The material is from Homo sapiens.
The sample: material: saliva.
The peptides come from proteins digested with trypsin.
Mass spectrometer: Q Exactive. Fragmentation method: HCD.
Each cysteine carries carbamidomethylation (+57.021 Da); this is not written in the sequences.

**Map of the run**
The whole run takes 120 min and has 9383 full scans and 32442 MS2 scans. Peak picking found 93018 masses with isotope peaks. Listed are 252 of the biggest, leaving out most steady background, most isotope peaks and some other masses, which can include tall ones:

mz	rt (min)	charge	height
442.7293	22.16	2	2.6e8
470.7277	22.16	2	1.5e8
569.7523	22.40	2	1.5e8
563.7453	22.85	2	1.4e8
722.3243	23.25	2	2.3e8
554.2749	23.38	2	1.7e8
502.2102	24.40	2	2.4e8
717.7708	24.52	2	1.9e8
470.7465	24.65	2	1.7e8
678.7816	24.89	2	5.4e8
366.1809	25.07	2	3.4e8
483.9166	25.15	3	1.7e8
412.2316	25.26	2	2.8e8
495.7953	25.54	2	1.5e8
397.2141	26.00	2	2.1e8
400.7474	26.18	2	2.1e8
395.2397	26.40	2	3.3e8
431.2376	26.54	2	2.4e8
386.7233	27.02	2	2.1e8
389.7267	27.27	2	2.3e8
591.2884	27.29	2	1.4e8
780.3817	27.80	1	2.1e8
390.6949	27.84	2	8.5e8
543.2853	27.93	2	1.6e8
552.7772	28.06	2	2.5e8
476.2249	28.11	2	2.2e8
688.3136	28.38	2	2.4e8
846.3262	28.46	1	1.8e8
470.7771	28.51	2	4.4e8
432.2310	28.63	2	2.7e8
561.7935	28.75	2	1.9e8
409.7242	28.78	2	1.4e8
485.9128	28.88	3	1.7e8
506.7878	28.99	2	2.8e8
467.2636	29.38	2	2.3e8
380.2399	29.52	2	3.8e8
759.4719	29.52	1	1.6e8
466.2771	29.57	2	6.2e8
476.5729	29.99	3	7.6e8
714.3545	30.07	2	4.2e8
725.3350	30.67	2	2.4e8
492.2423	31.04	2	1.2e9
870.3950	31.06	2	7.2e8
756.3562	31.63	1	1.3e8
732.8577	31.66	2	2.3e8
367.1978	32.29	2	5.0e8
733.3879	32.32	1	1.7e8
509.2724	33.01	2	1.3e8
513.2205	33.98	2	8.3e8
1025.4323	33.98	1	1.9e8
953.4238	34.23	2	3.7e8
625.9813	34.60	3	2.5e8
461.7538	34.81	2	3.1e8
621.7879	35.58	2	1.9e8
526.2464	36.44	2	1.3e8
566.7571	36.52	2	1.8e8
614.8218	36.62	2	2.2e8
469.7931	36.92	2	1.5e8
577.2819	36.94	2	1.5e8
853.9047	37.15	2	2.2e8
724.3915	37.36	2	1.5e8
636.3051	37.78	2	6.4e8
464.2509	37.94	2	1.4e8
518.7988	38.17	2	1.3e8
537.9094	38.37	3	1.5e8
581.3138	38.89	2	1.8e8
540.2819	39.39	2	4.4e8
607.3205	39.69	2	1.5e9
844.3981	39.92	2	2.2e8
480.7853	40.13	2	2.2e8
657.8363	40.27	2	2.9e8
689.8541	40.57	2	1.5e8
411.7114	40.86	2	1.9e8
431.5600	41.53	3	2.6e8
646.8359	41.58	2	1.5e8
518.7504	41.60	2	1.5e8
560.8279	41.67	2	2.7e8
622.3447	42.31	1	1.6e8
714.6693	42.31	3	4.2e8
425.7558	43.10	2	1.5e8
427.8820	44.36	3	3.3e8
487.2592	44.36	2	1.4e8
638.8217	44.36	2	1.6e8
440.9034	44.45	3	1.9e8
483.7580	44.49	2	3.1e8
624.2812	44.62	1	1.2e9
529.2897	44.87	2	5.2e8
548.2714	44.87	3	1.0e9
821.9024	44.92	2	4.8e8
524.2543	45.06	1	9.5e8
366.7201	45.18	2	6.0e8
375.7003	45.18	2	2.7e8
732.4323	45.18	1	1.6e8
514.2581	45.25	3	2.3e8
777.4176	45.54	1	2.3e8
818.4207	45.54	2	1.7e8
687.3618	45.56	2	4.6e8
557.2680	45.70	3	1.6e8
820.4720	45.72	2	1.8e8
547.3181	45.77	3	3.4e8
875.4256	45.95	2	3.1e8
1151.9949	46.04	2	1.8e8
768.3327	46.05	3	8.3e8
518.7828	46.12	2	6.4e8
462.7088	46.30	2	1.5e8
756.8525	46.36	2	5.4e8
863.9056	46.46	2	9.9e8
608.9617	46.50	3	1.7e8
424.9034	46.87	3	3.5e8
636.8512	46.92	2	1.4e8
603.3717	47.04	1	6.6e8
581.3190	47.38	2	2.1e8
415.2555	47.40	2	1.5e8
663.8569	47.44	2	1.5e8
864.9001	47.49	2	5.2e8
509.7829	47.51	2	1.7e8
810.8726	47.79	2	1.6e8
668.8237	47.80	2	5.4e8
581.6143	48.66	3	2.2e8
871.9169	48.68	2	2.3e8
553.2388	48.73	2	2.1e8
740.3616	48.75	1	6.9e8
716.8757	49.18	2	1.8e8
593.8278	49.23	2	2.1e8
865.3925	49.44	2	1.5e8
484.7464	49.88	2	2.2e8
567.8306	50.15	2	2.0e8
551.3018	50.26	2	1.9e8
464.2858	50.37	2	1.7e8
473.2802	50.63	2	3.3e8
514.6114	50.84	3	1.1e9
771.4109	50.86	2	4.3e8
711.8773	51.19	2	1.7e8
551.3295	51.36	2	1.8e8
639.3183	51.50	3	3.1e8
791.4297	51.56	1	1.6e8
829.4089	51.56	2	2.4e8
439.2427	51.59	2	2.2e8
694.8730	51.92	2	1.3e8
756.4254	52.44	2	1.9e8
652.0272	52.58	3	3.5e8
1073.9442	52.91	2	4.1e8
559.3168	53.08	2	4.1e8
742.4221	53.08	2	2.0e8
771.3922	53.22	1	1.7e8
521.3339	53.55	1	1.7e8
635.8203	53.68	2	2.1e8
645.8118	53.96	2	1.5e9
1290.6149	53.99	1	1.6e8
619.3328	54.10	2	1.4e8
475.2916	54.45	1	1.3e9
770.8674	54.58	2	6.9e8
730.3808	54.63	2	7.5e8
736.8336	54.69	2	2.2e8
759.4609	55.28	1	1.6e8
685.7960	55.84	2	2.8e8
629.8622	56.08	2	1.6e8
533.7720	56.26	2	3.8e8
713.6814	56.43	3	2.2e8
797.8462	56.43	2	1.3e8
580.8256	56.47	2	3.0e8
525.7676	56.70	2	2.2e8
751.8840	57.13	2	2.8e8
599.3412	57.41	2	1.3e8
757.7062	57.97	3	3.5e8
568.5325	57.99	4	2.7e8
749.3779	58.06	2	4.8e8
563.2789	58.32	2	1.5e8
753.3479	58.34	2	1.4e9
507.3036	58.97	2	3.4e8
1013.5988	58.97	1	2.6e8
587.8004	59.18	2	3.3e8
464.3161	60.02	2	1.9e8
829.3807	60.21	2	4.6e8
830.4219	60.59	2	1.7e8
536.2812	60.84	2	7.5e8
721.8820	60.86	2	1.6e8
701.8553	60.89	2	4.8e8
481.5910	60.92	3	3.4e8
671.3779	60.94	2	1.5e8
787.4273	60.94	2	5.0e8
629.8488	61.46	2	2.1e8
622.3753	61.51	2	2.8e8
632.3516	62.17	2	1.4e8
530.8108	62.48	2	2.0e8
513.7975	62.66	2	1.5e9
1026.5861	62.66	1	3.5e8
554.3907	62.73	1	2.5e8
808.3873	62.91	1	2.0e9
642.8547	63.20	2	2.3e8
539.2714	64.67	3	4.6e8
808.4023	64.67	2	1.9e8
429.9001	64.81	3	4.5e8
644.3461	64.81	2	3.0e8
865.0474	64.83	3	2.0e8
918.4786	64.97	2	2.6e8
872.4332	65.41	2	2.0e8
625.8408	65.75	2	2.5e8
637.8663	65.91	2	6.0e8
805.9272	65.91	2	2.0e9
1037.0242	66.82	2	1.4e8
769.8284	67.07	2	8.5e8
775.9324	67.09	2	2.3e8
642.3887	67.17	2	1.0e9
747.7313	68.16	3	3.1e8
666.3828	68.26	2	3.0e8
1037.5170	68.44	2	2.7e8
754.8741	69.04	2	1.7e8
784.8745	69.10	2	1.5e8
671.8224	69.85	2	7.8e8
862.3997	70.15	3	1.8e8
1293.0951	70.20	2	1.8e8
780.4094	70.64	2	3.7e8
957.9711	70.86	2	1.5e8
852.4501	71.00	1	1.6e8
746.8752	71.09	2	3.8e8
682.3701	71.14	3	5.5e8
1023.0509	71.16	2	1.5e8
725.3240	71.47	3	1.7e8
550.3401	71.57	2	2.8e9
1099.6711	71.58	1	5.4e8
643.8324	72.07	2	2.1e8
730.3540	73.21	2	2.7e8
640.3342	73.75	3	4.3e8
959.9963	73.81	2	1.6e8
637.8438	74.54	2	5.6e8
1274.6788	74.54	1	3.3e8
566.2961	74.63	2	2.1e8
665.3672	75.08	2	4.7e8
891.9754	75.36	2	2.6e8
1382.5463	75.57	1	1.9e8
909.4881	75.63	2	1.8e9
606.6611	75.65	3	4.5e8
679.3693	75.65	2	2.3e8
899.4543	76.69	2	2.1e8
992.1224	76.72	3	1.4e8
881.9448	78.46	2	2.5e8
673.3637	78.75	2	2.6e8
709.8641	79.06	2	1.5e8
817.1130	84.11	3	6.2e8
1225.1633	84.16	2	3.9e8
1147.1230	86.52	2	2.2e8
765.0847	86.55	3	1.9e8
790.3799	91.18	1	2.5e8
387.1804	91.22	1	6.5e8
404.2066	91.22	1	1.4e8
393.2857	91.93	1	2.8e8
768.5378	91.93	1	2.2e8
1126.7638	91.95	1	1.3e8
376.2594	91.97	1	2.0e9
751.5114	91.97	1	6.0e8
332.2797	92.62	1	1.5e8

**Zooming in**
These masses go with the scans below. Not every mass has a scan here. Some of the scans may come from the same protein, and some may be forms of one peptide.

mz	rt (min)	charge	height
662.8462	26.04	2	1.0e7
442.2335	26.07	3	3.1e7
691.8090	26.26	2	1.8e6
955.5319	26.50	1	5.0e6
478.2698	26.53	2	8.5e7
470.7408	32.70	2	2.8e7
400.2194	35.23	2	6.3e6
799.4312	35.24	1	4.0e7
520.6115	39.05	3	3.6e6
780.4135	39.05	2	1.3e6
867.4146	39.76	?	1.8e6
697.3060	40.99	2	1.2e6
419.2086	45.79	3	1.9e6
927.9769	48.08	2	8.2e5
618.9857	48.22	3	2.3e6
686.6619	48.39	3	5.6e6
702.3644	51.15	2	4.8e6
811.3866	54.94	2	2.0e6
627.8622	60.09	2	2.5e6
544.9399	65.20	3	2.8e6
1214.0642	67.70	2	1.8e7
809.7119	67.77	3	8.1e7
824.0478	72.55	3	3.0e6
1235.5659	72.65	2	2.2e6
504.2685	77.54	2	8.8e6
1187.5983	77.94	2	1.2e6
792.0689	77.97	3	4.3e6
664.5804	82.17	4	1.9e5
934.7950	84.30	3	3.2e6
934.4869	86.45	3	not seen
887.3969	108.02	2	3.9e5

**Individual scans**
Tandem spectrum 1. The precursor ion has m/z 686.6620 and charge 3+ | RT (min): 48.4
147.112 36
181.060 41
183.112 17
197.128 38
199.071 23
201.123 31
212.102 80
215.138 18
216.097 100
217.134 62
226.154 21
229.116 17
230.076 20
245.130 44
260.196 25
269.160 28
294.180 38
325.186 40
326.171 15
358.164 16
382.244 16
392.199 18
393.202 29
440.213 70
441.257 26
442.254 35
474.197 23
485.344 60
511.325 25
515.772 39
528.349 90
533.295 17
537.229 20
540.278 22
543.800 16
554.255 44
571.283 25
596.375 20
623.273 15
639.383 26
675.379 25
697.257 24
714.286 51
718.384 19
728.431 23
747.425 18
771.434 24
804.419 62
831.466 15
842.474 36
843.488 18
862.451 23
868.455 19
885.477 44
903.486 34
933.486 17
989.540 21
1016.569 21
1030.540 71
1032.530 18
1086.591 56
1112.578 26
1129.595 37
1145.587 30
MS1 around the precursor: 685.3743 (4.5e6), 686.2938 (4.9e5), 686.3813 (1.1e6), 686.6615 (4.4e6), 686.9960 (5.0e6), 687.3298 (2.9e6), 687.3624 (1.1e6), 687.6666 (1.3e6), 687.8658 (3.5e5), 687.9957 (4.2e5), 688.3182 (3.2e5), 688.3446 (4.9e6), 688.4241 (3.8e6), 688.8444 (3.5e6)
Possible sequences: no reliable match

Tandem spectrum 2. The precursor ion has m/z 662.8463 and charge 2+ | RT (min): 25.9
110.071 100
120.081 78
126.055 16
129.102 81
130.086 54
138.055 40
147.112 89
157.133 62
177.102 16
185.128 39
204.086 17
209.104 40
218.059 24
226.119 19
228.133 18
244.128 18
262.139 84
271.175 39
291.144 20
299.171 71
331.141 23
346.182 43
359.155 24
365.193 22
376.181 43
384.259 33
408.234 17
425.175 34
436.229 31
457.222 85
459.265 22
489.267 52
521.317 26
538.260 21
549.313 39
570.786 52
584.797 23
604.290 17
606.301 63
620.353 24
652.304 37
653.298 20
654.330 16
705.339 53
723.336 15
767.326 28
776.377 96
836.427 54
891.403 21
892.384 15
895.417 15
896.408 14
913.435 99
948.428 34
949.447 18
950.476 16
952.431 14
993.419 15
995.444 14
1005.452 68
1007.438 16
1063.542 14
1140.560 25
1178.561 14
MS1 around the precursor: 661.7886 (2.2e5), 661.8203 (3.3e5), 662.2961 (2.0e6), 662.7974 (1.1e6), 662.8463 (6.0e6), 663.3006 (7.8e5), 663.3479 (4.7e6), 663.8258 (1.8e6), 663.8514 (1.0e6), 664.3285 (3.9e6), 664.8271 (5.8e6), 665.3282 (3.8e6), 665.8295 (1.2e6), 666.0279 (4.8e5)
Possible sequences:
- LAGGIHATDLNDK (confident, 99%)
Fragment ions: imm. H at 110.071 | y1-H2O at 129.102 | y1-NH3 at 130.086 | y1 at 147.112 | a2 at 157.133 | b2 at 185.128 | int. HA at 209.104 | int. LN at 228.133 | y2-H2O at 244.128 | y2 at 262.139 | a4 at 271.175 | b4 at 299.171 | y3-NH3 at 359.155 | int. GGIH at 365.193 | y3 at 376.181 | int. HATD at 425.175 | y8 2+ at 457.222 | y4 at 489.267 | a6 at 521.317 | b6 at 549.313 | y11 2+ at 570.786 | y5 at 604.290 | y12 2+ at 606.301 | b7 at 620.353 | precursor-NH3 2+ at 654.330 | y6 at 705.339 | y7 at 776.377 | b9 at 836.427 | y8-H2O at 895.417 | y8-NH3 at 896.408 | y8 at 913.435 | b11 at 1063.542 | y11 at 1140.560

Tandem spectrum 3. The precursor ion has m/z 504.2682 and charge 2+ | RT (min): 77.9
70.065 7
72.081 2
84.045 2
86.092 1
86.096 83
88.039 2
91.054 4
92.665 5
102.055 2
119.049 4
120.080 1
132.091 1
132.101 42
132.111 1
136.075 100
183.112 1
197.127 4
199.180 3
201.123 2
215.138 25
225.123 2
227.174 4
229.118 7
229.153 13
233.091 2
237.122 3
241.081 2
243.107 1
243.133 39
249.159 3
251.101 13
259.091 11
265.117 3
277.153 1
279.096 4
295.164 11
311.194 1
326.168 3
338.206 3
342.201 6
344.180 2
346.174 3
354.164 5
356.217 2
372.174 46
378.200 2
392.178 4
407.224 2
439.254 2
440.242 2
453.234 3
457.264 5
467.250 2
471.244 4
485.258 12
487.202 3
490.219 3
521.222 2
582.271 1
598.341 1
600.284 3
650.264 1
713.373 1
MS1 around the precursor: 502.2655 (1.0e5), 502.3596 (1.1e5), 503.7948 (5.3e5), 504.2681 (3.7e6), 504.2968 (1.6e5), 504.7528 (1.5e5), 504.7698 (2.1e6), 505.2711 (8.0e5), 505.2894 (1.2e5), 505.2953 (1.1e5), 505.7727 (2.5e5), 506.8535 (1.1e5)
Possible sequences:
- IEEILDYL (confident, 99%)
Fragment ions: imm. E-H2O at 84.045 | imm. L/I at 86.096 | imm. D at 88.039 | imm. E at 102.055 | y1 at 132.101 | imm. Y at 136.075 | int. IL-CO at 199.180 | int. LD-CO at 201.123 | a2 at 215.138 | b2-H2O at 225.123 | int. IL at 227.174 | int. LD at 229.118 | int. EE-H2O at 241.081 | b2 at 243.133 | int. DY-CO at 251.101 | int. EE at 259.091 | y2-H2O at 277.153 | int. DY at 279.096 | y2 at 295.164 | int. EIL-H2O at 338.206 | int. ILD at 342.201 | a3 at 344.180 | b3-H2O at 354.164 | int. EIL at 356.217 | b3 at 372.174 | y3-H2O at 392.178 | a4 at 457.264 | b4-H2O at 467.250 | int. EILD at 471.244 | b4 at 485.258 | b5 at 598.341 | b6 at 713.373

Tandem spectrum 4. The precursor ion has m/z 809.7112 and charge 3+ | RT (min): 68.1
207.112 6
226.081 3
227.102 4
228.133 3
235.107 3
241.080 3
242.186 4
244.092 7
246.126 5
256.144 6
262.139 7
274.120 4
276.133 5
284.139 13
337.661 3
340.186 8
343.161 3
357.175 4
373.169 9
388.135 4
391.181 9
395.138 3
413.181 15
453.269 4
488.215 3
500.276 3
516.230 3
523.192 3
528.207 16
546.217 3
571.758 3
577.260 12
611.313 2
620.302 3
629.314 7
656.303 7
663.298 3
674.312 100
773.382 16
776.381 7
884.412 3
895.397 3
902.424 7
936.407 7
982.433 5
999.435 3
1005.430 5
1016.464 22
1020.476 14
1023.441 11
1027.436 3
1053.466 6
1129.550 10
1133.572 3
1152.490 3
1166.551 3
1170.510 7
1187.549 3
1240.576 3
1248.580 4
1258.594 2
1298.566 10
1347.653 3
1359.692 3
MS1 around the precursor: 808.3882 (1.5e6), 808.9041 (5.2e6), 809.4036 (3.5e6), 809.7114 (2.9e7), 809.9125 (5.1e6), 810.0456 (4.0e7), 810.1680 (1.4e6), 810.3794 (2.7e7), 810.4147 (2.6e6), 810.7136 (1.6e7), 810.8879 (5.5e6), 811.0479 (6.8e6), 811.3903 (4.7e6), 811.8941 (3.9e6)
Possible sequences:
- LKEEEFCSFQINEVPWEDK (confident, 99%)
Fragment ions: int. SF-CO at 207.112 | int. NE-H2O at 226.081 | int. IN at 228.133 | int. SF at 235.107 | b2 at 242.186 | int. NE at 244.092 | int. PW-CO at 256.144 | y2 at 262.139 | int. FQ at 276.133 | int. PW at 284.139 | y5 2+ at 337.661 | int. NEV at 343.161 | int. INE at 357.175 | y3-H2O at 373.169 | int. EEE at 388.135 | y3 at 391.181 | int. FCS at 395.138 | int. PWE at 413.181 | int. KEEE at 516.230 | int. CSFQ at 523.192 | int. PWED at 528.207 | y4 at 577.260 | y10-H2O 2+ at 620.302 | b5 at 629.314 | y5-H2O at 656.303 | y5 at 674.312 | y6 at 773.382 | b6 at 776.381 | y7-H2O at 884.412 | y7 at 902.424 | b7 at 936.407 | y8-NH3 at 999.435 | b8-H2O at 1005.430 | y8 at 1016.464 | b8 at 1023.441 | y9 at 1129.550 | b9-H2O at 1152.490 | b9 at 1170.510 | y10-NH3 at 1240.576 | b10 at 1298.566

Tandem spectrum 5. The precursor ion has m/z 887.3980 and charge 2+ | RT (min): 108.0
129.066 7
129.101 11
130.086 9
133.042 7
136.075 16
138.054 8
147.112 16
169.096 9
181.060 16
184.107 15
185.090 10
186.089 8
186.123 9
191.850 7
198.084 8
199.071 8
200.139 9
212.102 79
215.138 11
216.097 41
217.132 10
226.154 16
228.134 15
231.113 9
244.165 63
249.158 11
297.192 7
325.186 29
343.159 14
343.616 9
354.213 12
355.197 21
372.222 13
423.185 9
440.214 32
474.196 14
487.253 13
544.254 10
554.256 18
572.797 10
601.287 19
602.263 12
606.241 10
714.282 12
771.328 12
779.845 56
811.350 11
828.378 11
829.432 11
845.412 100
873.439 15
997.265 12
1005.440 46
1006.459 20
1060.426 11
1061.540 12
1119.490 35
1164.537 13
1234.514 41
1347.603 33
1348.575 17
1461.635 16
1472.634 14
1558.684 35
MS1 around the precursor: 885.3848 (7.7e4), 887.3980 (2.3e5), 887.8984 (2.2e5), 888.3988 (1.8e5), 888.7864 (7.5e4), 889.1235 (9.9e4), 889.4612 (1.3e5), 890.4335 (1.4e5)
Possible sequences:
- SQPNLDNCPFNDQPK (confident, 99%)
Fragment ions: y1-H2O at 129.101 | y1-NH3 at 130.086 | imm. C(cam) at 133.042 | y1 at 147.112 | int. PN-CO at 184.107 | b2-H2O at 198.084 | b2-NH3 at 199.071 | int. NL-CO at 200.139 | int. PN at 212.102 | b2 at 216.097 | y2-H2O at 226.154 | int. NL at 228.134 | y2 at 244.165 | int. PNL at 325.186 | int. NLD at 343.159 | y3-H2O at 354.213 | y3-NH3 at 355.197 | y3 at 372.222 | int. PNLD at 440.214 | int. PFND at 474.196 | y4 at 487.253 | int. PNLDN at 554.256 | y5 at 601.287 | int. PNLDNC at 714.282 | y13-NH3 2+ at 771.328 | y13 2+ at 779.845 | y7-NH3 at 828.378 | y7 at 845.412 | y8 at 1005.440 | y9 at 1119.490 | y10 at 1234.514 | y11 at 1347.603 | y12 at 1461.635 | y13 at 1558.684

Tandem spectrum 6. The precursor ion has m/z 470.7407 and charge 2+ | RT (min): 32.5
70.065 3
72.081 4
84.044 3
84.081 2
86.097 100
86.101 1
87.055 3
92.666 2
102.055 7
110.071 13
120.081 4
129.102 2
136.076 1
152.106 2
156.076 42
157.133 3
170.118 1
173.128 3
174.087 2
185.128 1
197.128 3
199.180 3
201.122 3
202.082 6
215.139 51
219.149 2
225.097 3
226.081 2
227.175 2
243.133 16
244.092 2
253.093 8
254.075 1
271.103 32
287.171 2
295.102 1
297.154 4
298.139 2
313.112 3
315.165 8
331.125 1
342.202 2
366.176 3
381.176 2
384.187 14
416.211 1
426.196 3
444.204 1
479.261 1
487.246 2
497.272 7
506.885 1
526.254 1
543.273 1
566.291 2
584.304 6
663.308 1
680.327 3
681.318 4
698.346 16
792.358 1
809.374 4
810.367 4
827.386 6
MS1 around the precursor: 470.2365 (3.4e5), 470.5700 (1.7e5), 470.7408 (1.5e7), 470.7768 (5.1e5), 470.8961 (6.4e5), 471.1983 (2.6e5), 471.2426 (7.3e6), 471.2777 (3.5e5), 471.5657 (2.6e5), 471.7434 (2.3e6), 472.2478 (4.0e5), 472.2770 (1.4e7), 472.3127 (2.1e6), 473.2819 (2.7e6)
Possible sequences:
- LENSLLDH (confident, 99%)
Fragment ions: imm. E-H2O at 84.044 | imm. L/I at 86.097 | imm. N at 87.055 | imm. E at 102.055 | imm. H at 110.071 | y1 at 156.076 | int. SL-CO at 173.128 | int. NS-CO at 174.087 | int. LL-CO at 199.180 | int. SL at 201.122 | int. NS at 202.082 | a2 at 215.139 | int. EN-H2O at 226.081 | int. LL at 227.175 | b2 at 243.133 | int. EN at 244.092 | y2-H2O at 253.093 | y2 at 271.103 | int. NSL-H2O at 297.154 | int. ENS-H2O at 313.112 | int. NSL at 315.165 | int. ENS at 331.125 | int. LLD at 342.202 | y3-H2O at 366.176 | y3 at 384.187 | a4 at 416.211 | b4-H2O at 426.196 | b4 at 444.204 | y4-H2O at 479.261 | y4 at 497.272 | y5-H2O at 566.291 | y5 at 584.304 | y6-NH3 at 681.318 | y6 at 698.346 | y7-H2O at 809.374 | y7-NH3 at 810.367 | y7 at 827.386

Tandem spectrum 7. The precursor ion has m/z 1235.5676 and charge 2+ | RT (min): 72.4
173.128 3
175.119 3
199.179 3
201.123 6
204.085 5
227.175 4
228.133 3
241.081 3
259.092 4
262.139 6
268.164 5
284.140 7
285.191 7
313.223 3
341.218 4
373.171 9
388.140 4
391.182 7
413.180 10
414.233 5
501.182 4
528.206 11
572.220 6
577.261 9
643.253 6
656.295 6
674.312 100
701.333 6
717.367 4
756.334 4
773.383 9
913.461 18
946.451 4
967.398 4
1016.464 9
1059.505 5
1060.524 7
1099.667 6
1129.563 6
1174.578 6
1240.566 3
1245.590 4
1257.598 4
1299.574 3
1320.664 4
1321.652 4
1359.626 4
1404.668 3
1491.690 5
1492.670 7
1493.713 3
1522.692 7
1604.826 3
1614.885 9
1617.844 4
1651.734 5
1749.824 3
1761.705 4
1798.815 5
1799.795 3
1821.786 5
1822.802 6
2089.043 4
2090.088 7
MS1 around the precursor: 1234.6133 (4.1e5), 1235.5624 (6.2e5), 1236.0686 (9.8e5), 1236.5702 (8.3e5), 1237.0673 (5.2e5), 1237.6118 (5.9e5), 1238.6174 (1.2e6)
Relative to scan 4, the neutral mass is about 43.01 Da heavier. Shared peaks include that scan's y2, y3, y4, y5, y6, y8 and y9. Shifted by that mass: that scan's b2 to 285.191.
Possible sequences:
- LK(+43.01)EEEFCSFQINEVPWEDK (fairly confident, 85%)
- another sequence or form (doubtful, 15%)
Fragment ions: int. IN at 228.133 | int. EE-H2O at 241.081 | int. EE at 259.092 | y2 at 262.139 | b2-NH3 at 268.164 | int. PW at 284.140 | b2 at 285.191 | y3-H2O at 373.171 | y3 at 391.182 | int. PWE at 413.180 | b3 at 414.233 | int. PWED at 528.206 | y4 at 577.261 | y5-H2O at 656.295 | y5 at 674.312 | y6 at 773.383 | y8 at 1016.464 | y9 at 1129.563 | y10-NH3 at 1240.566 | y10 at 1257.598 | y11 at 1404.668 | y12 at 1491.690 | y13 at 1651.734 | y14 at 1798.815

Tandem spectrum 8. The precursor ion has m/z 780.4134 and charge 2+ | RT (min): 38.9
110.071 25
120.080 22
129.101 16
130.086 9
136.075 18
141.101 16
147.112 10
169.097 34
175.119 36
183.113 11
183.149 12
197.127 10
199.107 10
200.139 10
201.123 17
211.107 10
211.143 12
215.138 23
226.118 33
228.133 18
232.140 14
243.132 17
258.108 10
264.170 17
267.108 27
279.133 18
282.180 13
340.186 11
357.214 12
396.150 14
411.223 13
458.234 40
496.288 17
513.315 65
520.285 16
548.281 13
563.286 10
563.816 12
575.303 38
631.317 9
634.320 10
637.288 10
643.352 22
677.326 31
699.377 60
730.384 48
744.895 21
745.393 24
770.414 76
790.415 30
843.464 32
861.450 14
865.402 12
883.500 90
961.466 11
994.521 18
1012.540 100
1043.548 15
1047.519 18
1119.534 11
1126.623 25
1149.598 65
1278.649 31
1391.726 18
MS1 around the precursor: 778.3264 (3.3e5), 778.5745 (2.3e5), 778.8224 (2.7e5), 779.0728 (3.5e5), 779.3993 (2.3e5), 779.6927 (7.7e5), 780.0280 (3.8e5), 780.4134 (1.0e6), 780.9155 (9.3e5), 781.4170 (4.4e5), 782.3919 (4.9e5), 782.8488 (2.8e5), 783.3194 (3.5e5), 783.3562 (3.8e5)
Possible sequences:
- APLEHELAGEPQLR (confident, 99%)
Fragment ions: imm. H at 110.071 | a2 at 141.101 | b2 at 169.097 | y1 at 175.119 | int. PL-CO at 183.149 | int. PL at 211.143 | int. LE-CO at 215.138 | int. PQ at 226.118 | int. LE at 243.132 | int. AGE at 258.108 | b3-H2O at 264.170 | int. EH at 267.108 | b3 at 282.180 | int. PLE at 340.186 | int. EHE at 396.150 | b4 at 411.223 | y4-NH3 at 496.288 | y4 at 513.315 | a5 at 520.285 | b5 at 548.281 | y10 2+ at 575.303 | y11-NH3 2+ at 631.317 | b6 at 677.326 | y6 at 699.377 | y13 2+ at 744.895 | y13 2+ iso1 at 745.393 | y7 at 770.414 | b7 at 790.415 | b8 at 861.450 | y8 at 883.500 | y9-H2O at 994.521 | y9 at 1012.540 | b10 at 1047.519 | y10 at 1149.598 | y11 at 1278.649 | y12 at 1391.726

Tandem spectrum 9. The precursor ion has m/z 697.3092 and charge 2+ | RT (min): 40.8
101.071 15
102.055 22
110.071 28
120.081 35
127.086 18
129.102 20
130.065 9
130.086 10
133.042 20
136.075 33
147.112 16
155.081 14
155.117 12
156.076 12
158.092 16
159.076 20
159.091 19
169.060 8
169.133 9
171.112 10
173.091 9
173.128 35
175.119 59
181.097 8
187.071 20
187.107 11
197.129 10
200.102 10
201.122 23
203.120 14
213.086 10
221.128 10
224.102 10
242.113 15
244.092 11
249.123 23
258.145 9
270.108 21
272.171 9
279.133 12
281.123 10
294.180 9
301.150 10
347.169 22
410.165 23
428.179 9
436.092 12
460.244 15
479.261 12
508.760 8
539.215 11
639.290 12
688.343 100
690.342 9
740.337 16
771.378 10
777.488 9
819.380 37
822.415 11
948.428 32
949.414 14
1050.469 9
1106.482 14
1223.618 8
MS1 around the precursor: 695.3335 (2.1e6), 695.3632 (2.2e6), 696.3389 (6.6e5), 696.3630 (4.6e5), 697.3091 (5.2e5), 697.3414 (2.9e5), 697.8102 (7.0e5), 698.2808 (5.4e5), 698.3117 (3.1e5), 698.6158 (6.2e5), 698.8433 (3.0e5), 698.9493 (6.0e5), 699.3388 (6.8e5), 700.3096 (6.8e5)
Possible sequences:
- EGTGTEMPMIGDR (confident, 99%)
Fragment ions: a1 at 102.055 | y1-NH3 at 158.092 | a2 at 159.076 | b2-H2O at 169.060 | y1 at 175.119 | b2 at 187.071 | b3-H2O at 270.108 | y3 at 347.169 | b5-H2O at 428.179 | y4 at 460.244 | y6 at 688.343 | y7 at 819.380 | y8 at 948.428 | y10 at 1106.482

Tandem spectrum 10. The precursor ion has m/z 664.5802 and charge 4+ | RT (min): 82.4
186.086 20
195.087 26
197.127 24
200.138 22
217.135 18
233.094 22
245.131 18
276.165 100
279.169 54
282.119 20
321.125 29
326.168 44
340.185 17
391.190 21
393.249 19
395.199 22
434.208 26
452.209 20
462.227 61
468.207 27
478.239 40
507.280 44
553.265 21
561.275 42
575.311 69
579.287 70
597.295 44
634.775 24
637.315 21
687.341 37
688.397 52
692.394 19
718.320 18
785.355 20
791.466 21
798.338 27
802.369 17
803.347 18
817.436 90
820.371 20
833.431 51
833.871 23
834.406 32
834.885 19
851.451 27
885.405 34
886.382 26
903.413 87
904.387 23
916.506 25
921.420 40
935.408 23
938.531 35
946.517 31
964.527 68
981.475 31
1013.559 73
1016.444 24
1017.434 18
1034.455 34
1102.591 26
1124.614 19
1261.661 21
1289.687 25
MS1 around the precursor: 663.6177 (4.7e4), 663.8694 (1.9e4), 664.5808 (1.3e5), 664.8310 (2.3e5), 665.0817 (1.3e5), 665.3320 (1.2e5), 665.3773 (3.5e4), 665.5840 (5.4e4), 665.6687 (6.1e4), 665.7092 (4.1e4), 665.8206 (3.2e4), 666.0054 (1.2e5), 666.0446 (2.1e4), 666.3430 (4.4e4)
Possible sequences:
- HGSLTTPPCTENVHWFVLADFVK (confident, 99%)
Fragment ions: b2 at 195.087 | y3 2+ at 197.127 | b3 at 282.119 | y3 at 393.249 | b4 at 395.199 | b5-H2O at 478.239 | b6-H2O at 579.287 | b6 at 597.295 | y6 at 692.394 | y7 at 791.466 | y8 at 938.531 | y16 2+ at 981.475 | b10-H2O at 1034.455 | y9 at 1124.614 | y10 at 1261.661

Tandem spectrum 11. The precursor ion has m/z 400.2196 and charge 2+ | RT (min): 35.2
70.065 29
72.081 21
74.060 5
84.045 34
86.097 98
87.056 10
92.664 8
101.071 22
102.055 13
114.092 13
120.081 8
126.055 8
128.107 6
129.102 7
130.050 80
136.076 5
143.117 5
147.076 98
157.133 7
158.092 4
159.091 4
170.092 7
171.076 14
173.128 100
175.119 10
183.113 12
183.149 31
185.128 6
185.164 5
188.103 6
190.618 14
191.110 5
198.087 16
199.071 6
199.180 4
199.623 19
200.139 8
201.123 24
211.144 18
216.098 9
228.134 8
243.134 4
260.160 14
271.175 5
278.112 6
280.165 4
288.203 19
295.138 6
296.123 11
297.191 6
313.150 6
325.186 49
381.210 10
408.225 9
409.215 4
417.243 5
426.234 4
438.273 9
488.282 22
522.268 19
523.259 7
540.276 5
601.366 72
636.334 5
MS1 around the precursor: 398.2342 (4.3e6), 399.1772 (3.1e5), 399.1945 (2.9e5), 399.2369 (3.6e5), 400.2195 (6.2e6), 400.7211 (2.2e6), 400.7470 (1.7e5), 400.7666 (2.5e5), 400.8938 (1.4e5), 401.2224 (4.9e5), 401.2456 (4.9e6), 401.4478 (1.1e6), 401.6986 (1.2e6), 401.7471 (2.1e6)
Possible sequences:
- QSPINLQ (confident, 98%)
Fragment ions: imm. P at 70.065 | imm. Q-NH3 at 84.045 | imm. L/I at 86.097 | imm. N at 87.056 | a1 at 101.071 | y1-NH3 at 130.050 | y1 at 147.076 | int. PI-CO at 183.149 | a2 at 188.103 | b2-H2O at 198.087 | b2-NH3 at 199.071 | int. IN-CO at 200.139 | int. PI at 211.144 | b2 at 216.098 | int. IN at 228.134 | y2-NH3 at 243.134 | y2 at 260.160 | b3-H2O at 295.138 | b3-NH3 at 296.123 | b3 at 313.150 | int. PIN at 325.186 | b4-H2O at 408.225 | b4 at 426.234 | int. PINL at 438.273 | b5-H2O at 522.268 | b5 at 540.276 | b6-NH3 at 636.334

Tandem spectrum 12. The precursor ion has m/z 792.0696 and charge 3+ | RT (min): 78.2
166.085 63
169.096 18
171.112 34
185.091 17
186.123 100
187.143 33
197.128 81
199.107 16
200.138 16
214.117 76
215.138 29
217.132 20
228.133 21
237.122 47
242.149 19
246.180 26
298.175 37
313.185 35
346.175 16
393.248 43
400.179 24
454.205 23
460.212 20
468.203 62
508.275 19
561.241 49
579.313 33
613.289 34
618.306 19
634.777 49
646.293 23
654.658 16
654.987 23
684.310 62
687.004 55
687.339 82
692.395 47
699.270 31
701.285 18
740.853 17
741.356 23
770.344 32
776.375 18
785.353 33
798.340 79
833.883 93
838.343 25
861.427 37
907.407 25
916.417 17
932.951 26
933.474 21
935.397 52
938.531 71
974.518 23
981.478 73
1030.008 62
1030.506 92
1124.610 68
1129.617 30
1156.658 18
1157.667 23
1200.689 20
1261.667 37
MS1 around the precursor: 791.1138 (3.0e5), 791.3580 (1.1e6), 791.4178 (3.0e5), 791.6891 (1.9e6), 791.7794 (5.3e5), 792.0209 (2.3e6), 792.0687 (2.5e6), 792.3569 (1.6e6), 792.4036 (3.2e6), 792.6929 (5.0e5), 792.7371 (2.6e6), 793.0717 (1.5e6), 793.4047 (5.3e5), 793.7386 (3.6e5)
Against scan 10, the neutral mass is about 281.10 Da lighter. Recurring here: scan 10's y3, y3 2+, y6, y8, y9, y10 and y16 2+.
Possible sequences:
- LTTPPCTENVHWFVLADFVK (confident, 99%)
Fragment ions: a2 at 187.143 | y3 2+ at 197.128 | b2 at 215.138 | y2 at 246.180 | b3-H2O at 298.175 | y3 at 393.248 | y4 at 508.275 | y5 at 579.313 | y17 3+ at 687.004 | y17 3+ iso1 at 687.339 | y6 at 692.395 | int. PPCTEN at 699.270 | int. PCTENV at 701.285 | y15 2+ at 932.951 | y8 at 938.531 | y16 2+ at 981.478 | y17 2+ at 1030.008 | y17 2+ iso1 at 1030.506 | y9 at 1124.610 | y10 at 1261.667

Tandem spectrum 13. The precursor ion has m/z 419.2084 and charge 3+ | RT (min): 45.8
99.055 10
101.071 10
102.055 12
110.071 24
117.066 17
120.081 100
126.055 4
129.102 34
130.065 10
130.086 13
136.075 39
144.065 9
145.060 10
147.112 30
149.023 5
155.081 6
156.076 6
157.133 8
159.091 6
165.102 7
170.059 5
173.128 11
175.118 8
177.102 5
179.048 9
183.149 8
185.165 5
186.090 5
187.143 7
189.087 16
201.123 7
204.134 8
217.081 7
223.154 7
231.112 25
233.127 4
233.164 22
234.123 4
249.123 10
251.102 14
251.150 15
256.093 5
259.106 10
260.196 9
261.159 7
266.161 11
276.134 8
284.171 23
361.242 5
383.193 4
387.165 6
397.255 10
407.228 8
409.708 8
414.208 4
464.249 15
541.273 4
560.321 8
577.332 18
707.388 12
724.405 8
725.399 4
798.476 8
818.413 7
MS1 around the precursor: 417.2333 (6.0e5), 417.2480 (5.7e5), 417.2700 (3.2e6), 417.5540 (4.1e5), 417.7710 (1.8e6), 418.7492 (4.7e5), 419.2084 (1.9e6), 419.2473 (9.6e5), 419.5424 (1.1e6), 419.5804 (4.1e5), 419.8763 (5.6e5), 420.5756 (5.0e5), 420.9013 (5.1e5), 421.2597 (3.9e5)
Possible sequences:
- GSEFQFYLHK (confident, 99%)
Fragment ions: imm. Q at 101.071 | imm. E at 102.055 | imm. H at 110.071 | a2 at 117.066 | imm. F at 120.081 | y1-H2O at 129.102 | y1-NH3 at 130.086 | imm. Y at 136.075 | b2 at 145.060 | y1 at 147.112 | int. SE-CO at 189.087 | int. SE at 217.081 | int. LH-CO at 223.154 | int. LH at 251.150 | b3-H2O at 256.093 | y2-H2O at 266.161 | int. FQ at 276.134 | y2 at 284.171 | y3 at 397.255 | y6-NH3 2+ at 409.708 | y4 at 560.321 | y5 at 707.388 | y6-NH3 at 818.413

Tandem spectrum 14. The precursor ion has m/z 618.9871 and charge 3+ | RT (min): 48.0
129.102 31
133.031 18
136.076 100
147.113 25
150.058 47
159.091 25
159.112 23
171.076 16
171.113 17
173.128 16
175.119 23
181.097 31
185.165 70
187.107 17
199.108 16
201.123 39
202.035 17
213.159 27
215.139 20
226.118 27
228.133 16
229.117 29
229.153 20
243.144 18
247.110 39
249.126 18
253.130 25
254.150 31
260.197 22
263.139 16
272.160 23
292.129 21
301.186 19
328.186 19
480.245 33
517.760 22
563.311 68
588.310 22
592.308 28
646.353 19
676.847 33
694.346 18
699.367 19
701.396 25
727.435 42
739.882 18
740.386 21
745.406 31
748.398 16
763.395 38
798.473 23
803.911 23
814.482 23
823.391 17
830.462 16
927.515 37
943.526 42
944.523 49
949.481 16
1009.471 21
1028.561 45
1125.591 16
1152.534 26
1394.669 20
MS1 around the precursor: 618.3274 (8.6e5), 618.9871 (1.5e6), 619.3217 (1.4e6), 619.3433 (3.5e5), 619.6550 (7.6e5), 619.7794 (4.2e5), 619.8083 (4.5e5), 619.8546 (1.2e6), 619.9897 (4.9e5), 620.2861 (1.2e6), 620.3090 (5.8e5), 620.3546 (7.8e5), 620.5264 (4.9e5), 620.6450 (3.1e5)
Possible sequences:
- VINKDEYYSRPLQVM (leaning, 80%)
- another sequence or form (doubtful, 20%)
Fragment ions: imm. Y at 136.076 | y1 at 150.058 | a2 at 185.165 | b2 at 213.159 | y2 at 249.126 | b6 at 699.367 | b12 2+ at 739.882 | b12 2+ iso1 at 740.386 | b13 2+ at 803.911 | y7 at 830.462

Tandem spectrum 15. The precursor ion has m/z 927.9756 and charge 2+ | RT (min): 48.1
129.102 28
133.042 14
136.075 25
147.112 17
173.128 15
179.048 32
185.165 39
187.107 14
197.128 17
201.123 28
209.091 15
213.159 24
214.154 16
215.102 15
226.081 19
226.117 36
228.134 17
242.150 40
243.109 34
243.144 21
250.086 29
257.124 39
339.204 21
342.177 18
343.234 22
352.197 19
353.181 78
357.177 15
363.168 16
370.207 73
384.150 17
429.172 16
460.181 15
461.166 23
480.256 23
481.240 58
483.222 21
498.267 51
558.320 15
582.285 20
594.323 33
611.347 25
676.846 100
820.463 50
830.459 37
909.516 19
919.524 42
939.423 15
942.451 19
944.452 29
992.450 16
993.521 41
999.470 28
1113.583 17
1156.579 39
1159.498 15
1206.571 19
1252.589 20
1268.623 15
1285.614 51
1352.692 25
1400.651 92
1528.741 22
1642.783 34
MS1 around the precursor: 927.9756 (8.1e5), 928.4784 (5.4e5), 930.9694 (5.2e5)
Possible sequences:
- VINKDEYYSRPLQVM (confident, 99%)
Fragment ions: imm. Y at 136.075 | a2 at 185.165 | b2 at 213.159 | int. PLQ at 339.204 | y7 at 830.459 | y8 at 993.521 | y9 at 1156.579 | b10 at 1268.623 | y10 at 1285.614 | y11 at 1400.651 | y12 at 1528.741 | y13 at 1642.783

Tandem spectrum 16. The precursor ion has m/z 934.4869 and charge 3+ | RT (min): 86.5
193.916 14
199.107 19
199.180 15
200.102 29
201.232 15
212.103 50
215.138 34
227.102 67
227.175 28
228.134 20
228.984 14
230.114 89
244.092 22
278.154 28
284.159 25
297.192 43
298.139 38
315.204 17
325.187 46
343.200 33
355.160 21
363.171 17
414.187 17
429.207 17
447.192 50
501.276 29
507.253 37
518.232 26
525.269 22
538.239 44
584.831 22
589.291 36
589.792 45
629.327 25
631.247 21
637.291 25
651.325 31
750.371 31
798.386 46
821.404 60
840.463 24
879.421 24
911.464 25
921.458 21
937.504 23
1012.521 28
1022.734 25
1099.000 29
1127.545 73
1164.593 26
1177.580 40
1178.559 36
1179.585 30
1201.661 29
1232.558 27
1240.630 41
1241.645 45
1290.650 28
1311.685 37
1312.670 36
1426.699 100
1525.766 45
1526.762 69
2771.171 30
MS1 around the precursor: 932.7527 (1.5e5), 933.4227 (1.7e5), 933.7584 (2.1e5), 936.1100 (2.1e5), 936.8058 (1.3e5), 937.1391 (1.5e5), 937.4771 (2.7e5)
Possible sequences:
- SSSLFGNIKGATIVDALDTLFIMEMK (fairly confident, 90%)
Fragment ions: int. GAT-H2O at 212.103 | int. GAT at 230.114 | b3-H2O at 244.092 | y2 at 278.154 | int. GATI at 343.200 | y4 at 538.239 | y5 at 651.325 | y6 at 798.386 | y7 at 911.464 | y8 at 1012.521 | y9 at 1127.545 | y10 at 1240.630 | y11 at 1311.685 | y12 at 1426.699 | y13 at 1525.766 | y13 iso1 at 1526.762

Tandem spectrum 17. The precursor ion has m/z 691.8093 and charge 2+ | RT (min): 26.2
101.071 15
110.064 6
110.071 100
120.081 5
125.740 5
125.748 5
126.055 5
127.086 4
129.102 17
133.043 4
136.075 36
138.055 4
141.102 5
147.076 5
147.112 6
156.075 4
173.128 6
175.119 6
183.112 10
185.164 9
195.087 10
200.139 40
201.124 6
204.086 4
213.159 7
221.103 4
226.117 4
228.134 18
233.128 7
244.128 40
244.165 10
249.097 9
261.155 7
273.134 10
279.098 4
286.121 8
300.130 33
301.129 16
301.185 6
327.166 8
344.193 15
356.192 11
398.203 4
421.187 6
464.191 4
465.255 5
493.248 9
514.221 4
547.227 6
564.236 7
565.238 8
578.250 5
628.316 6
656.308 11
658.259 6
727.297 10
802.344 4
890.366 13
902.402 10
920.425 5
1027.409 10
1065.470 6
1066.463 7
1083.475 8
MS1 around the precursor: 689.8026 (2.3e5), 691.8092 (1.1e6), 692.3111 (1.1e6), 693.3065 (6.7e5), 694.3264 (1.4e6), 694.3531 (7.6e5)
Possible sequences:
- NLQHYYTYHGS (confident, 99%)
Fragment ions: imm. Q at 101.071 | imm. H at 110.071 | imm. Y at 136.075 | int. HG at 195.087 | a2 at 200.139 | b2 at 228.134 | int. HY-CO at 273.134 | y3 at 300.130 | int. HY at 301.129 | b3 at 356.192 | int. HYY at 464.191 | a4 at 465.255 | b4 at 493.248 | y8 2+ at 514.221 | y5 at 564.236 | int. HYYT at 565.238 | y9 2+ at 578.250 | a5 at 628.316 | b5 at 656.308 | y6 at 727.297 | b6-NH3 at 802.344 | y7 at 890.366 | b7-H2O at 902.402 | b7 at 920.425 | y8 at 1027.409 | b8-H2O at 1065.470 | b8-NH3 at 1066.463 | b8 at 1083.475

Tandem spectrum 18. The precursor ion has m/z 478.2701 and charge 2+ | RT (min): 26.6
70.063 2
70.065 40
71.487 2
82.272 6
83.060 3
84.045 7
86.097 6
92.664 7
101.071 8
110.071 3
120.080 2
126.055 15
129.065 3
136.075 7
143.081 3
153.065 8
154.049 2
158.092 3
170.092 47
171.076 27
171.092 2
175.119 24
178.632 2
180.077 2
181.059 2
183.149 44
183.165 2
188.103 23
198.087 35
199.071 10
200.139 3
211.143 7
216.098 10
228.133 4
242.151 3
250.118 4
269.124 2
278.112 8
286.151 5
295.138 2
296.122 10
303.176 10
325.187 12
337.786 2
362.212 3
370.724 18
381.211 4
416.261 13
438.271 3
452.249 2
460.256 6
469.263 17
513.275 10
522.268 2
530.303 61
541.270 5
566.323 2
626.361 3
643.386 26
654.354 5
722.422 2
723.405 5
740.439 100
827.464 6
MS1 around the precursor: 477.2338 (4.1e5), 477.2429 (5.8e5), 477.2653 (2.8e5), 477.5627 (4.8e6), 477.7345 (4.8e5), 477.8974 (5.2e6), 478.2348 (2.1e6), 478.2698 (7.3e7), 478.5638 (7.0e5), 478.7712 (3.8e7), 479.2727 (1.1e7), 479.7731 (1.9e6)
Against scan 11, this peptide measures about 156.10 Da heavier. The peaks in common include that scan's b2. Moved by the same mass: that scan's y1 to 303.176 (y2 here), y2 to 416.261 (y3 here).
Possible sequences:
- QSPINLQR (confident, 99%)
Fragment ions: imm. P at 70.065 | imm. Q-NH3 at 84.045 | imm. L/I at 86.097 | a1 at 101.071 | y1-NH3 at 158.092 | y1 at 175.119 | int. PI-CO at 183.149 | a2 at 188.103 | b2-H2O at 198.087 | b2-NH3 at 199.071 | int. IN-CO at 200.139 | int. PI at 211.143 | b2 at 216.098 | int. IN at 228.133 | int. LQ at 242.151 | y2-NH3 at 286.151 | b3-H2O at 295.138 | b3-NH3 at 296.122 | y2 at 303.176 | int. PIN at 325.187 | y6-NH3 2+ at 362.212 | y6 2+ at 370.724 | y3 at 416.261 | int. PINL at 438.271 | precursor-H2O 2+ at 469.263 | y4-NH3 at 513.275 | b5-H2O at 522.268 | y4 at 530.303 | y5-NH3 at 626.361 | y5 at 643.386 | y6-NH3 at 723.405 | y6 at 740.439 | y7 at 827.464

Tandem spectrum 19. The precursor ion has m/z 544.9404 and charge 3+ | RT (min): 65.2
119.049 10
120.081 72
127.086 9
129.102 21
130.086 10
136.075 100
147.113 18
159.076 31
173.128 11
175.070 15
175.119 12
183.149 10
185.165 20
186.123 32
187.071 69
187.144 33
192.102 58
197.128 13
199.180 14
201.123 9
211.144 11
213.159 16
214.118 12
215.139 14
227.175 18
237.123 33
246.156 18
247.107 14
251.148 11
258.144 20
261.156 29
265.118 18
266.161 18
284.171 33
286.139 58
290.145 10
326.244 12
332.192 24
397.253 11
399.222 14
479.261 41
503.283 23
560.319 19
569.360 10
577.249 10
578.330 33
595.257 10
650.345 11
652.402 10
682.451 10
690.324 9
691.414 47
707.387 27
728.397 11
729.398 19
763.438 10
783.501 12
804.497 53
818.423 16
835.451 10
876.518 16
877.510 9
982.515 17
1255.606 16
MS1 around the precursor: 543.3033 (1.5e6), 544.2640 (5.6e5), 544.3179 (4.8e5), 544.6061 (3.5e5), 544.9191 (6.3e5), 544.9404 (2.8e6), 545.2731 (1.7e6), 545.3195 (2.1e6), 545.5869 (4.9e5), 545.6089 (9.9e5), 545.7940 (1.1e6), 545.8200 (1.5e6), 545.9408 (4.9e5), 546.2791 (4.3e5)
Compared with scan 13, the neutral mass is about 377.20 Da heavier. The peaks in common include scan 13's y1, y2, y3, y4 and y5.
Possible sequences:
- YTLGSEFQFYLHK (confident, 99%)
Fragment ions: imm. F at 120.081 | y1-H2O at 129.102 | y1-NH3 at 130.086 | imm. Y at 136.075 | y1 at 147.113 | a2 at 237.123 | b2-H2O at 247.107 | int. LGS at 258.144 | b2 at 265.118 | y2-H2O at 266.161 | y2 at 284.171 | y3 at 397.253 | y4 at 560.319 | y5 at 707.387 | y6-NH3 at 818.423 | y6 at 835.451 | y7 at 982.515 | y10 at 1255.606

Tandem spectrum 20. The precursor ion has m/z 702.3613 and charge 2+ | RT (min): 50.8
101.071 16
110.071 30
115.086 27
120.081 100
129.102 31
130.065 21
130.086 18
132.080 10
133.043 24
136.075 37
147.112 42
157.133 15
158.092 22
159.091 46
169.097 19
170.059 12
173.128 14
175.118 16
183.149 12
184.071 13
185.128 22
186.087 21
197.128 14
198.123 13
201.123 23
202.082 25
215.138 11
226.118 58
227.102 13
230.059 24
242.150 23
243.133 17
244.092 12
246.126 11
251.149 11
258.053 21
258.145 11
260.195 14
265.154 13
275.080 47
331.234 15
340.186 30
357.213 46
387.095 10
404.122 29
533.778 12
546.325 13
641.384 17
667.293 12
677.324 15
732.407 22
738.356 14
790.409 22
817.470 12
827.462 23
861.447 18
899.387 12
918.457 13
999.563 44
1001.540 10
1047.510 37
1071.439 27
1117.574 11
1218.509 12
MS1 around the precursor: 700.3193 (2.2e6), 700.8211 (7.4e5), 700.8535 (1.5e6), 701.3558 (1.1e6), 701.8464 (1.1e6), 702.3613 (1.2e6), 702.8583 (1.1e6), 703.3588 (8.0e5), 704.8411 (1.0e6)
Relative to scan 8, the neutral mass is about 156.10 Da lighter. Recurring here: scan 8's b2, b6, b7, b8 and b10. Shifted by that mass: that scan's y4 to 357.213 (y3 here).
Possible sequences:
- APLEHELAGEPQL (confident, 99%)
Fragment ions: imm. Q at 101.071 | imm. H at 110.071 | b2 at 169.097 | y2-H2O at 242.150 | y2-NH3 at 243.133 | y3-NH3 at 340.186 | y3 at 357.213 | b6 at 677.324 | b7 at 790.409 | b8 at 861.447 | b10 at 1047.510

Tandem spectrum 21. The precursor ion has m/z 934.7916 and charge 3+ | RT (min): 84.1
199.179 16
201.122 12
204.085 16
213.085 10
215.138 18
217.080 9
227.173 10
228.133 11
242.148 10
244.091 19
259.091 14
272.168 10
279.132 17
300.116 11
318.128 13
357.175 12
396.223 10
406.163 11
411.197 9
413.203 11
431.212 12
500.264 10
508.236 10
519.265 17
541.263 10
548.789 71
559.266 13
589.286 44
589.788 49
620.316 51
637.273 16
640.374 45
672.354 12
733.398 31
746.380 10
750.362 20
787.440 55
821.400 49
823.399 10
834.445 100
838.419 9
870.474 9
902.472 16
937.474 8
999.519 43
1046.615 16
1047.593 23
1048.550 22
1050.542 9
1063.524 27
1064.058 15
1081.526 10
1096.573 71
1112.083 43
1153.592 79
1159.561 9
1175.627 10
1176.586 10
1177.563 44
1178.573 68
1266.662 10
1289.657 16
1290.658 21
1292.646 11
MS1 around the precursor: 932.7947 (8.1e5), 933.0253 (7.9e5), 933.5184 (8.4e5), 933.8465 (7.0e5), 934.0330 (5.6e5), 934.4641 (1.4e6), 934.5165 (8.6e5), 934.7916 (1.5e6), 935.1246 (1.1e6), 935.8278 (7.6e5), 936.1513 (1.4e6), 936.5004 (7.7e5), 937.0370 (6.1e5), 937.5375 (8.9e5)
Possible sequences:
- TDTLQIEDFLEETLGPPDFPSLAPR with an M+1 precursor (leaning, 65%)
- another sequence or form (doubtful, 35%)
Fragment ions: b2 at 217.080 | y2 at 272.168 | b3-H2O at 300.116 | b3 at 318.128 | b4-H2O at 413.203 | b4 at 431.212 | y9 2+ at 500.264 | b5-H2O at 541.263 | y10 2+ at 548.789 | b5 at 559.266 | y6 at 640.374 | b6 at 672.354 | y7 at 787.440 | y8 at 902.472 | y9 at 999.519 | y10 at 1096.573 | y11 at 1153.592 | y21-NH3 2+ at 1177.563

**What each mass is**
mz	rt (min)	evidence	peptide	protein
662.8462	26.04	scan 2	LAGGIHATDLNDK	CST5
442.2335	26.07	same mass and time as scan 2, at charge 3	LAGGIHATDLNDK	CST5
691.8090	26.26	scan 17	NLQHYYTYHGS	CA6
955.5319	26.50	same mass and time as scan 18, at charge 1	QSPINLQR	CA6
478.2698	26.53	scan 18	QSPINLQR	CA6
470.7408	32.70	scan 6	LENSLLDH	CA6
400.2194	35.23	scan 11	QSPINLQ	CA6 (or a close relative)
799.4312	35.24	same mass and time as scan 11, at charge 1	QSPINLQ	CA6 (or a close relative)
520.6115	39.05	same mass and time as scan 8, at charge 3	APLEHELAGEPQLR	CLIC3
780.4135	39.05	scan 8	APLEHELAGEPQLR	CLIC3
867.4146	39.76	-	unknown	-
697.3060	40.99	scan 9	EGTGTEMPMIGDR	FKBP4
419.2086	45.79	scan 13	GSEFQFYLHK	CA6
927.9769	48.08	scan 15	VINKDEYYSRPLQVM	CST5
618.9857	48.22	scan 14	VINKDEYYSRPLQVM (uncertain)	CST5, if the peptide is right
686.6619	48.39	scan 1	unknown	-
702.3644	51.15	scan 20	APLEHELAGEPQL	CLIC3
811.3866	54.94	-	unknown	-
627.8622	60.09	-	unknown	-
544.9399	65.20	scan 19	YTLGSEFQFYLHK	CA6
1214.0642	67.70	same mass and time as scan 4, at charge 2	LKEEEFCSFQINEVPWEDK	CST5
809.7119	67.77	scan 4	LKEEEFCSFQINEVPWEDK	CST5
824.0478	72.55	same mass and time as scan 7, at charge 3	LK(+43.01)EEEFCSFQINEVPWEDK	CST5
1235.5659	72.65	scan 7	LK(+43.01)EEEFCSFQINEVPWEDK	CST5
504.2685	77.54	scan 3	IEEILDYL	CA6
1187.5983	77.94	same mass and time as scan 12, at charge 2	LTTPPCTENVHWFVLADFVK	CA6
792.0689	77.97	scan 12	LTTPPCTENVHWFVLADFVK	CA6
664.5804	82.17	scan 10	HGSLTTPPCTENVHWFVLADFVK	CA6
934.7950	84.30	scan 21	TDTLQIEDFLEETLGPPDFPSLAPR with an M+1 precursor (uncertain)	CLIC3, if the peptide is right
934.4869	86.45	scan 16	SSSLFGNIKGATIVDALDTLFIMEMK	MAN1A1
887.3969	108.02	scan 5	SQPNLDNCPFNDQPK	CST5

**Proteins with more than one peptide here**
- Scans 2, 4, 5, 7 and 15: 4 peptides of Cystatin-D (CST5, P28325). These scans cover residues 30-42, 58-72 and 98-131 of its 142 residues. Scan 14 may belong here too.
- Scans 3, 6, 10, 11, 12, 13, 17, 18 and 19: 9 peptides of Carbonic anhydrase 6 (CA6, P23280). These scans cover residues 47-54, 208-238, 247-254 and 283-303 of its 308 residues. 1 of the peptides could also come from a close relative.
- Scans 8 and 20: 2 peptides of Chloride intracellular channel protein 3 (CLIC3, O95833). These scans cover residues 144-157 of its 236 residues. Scan 21 may belong here too.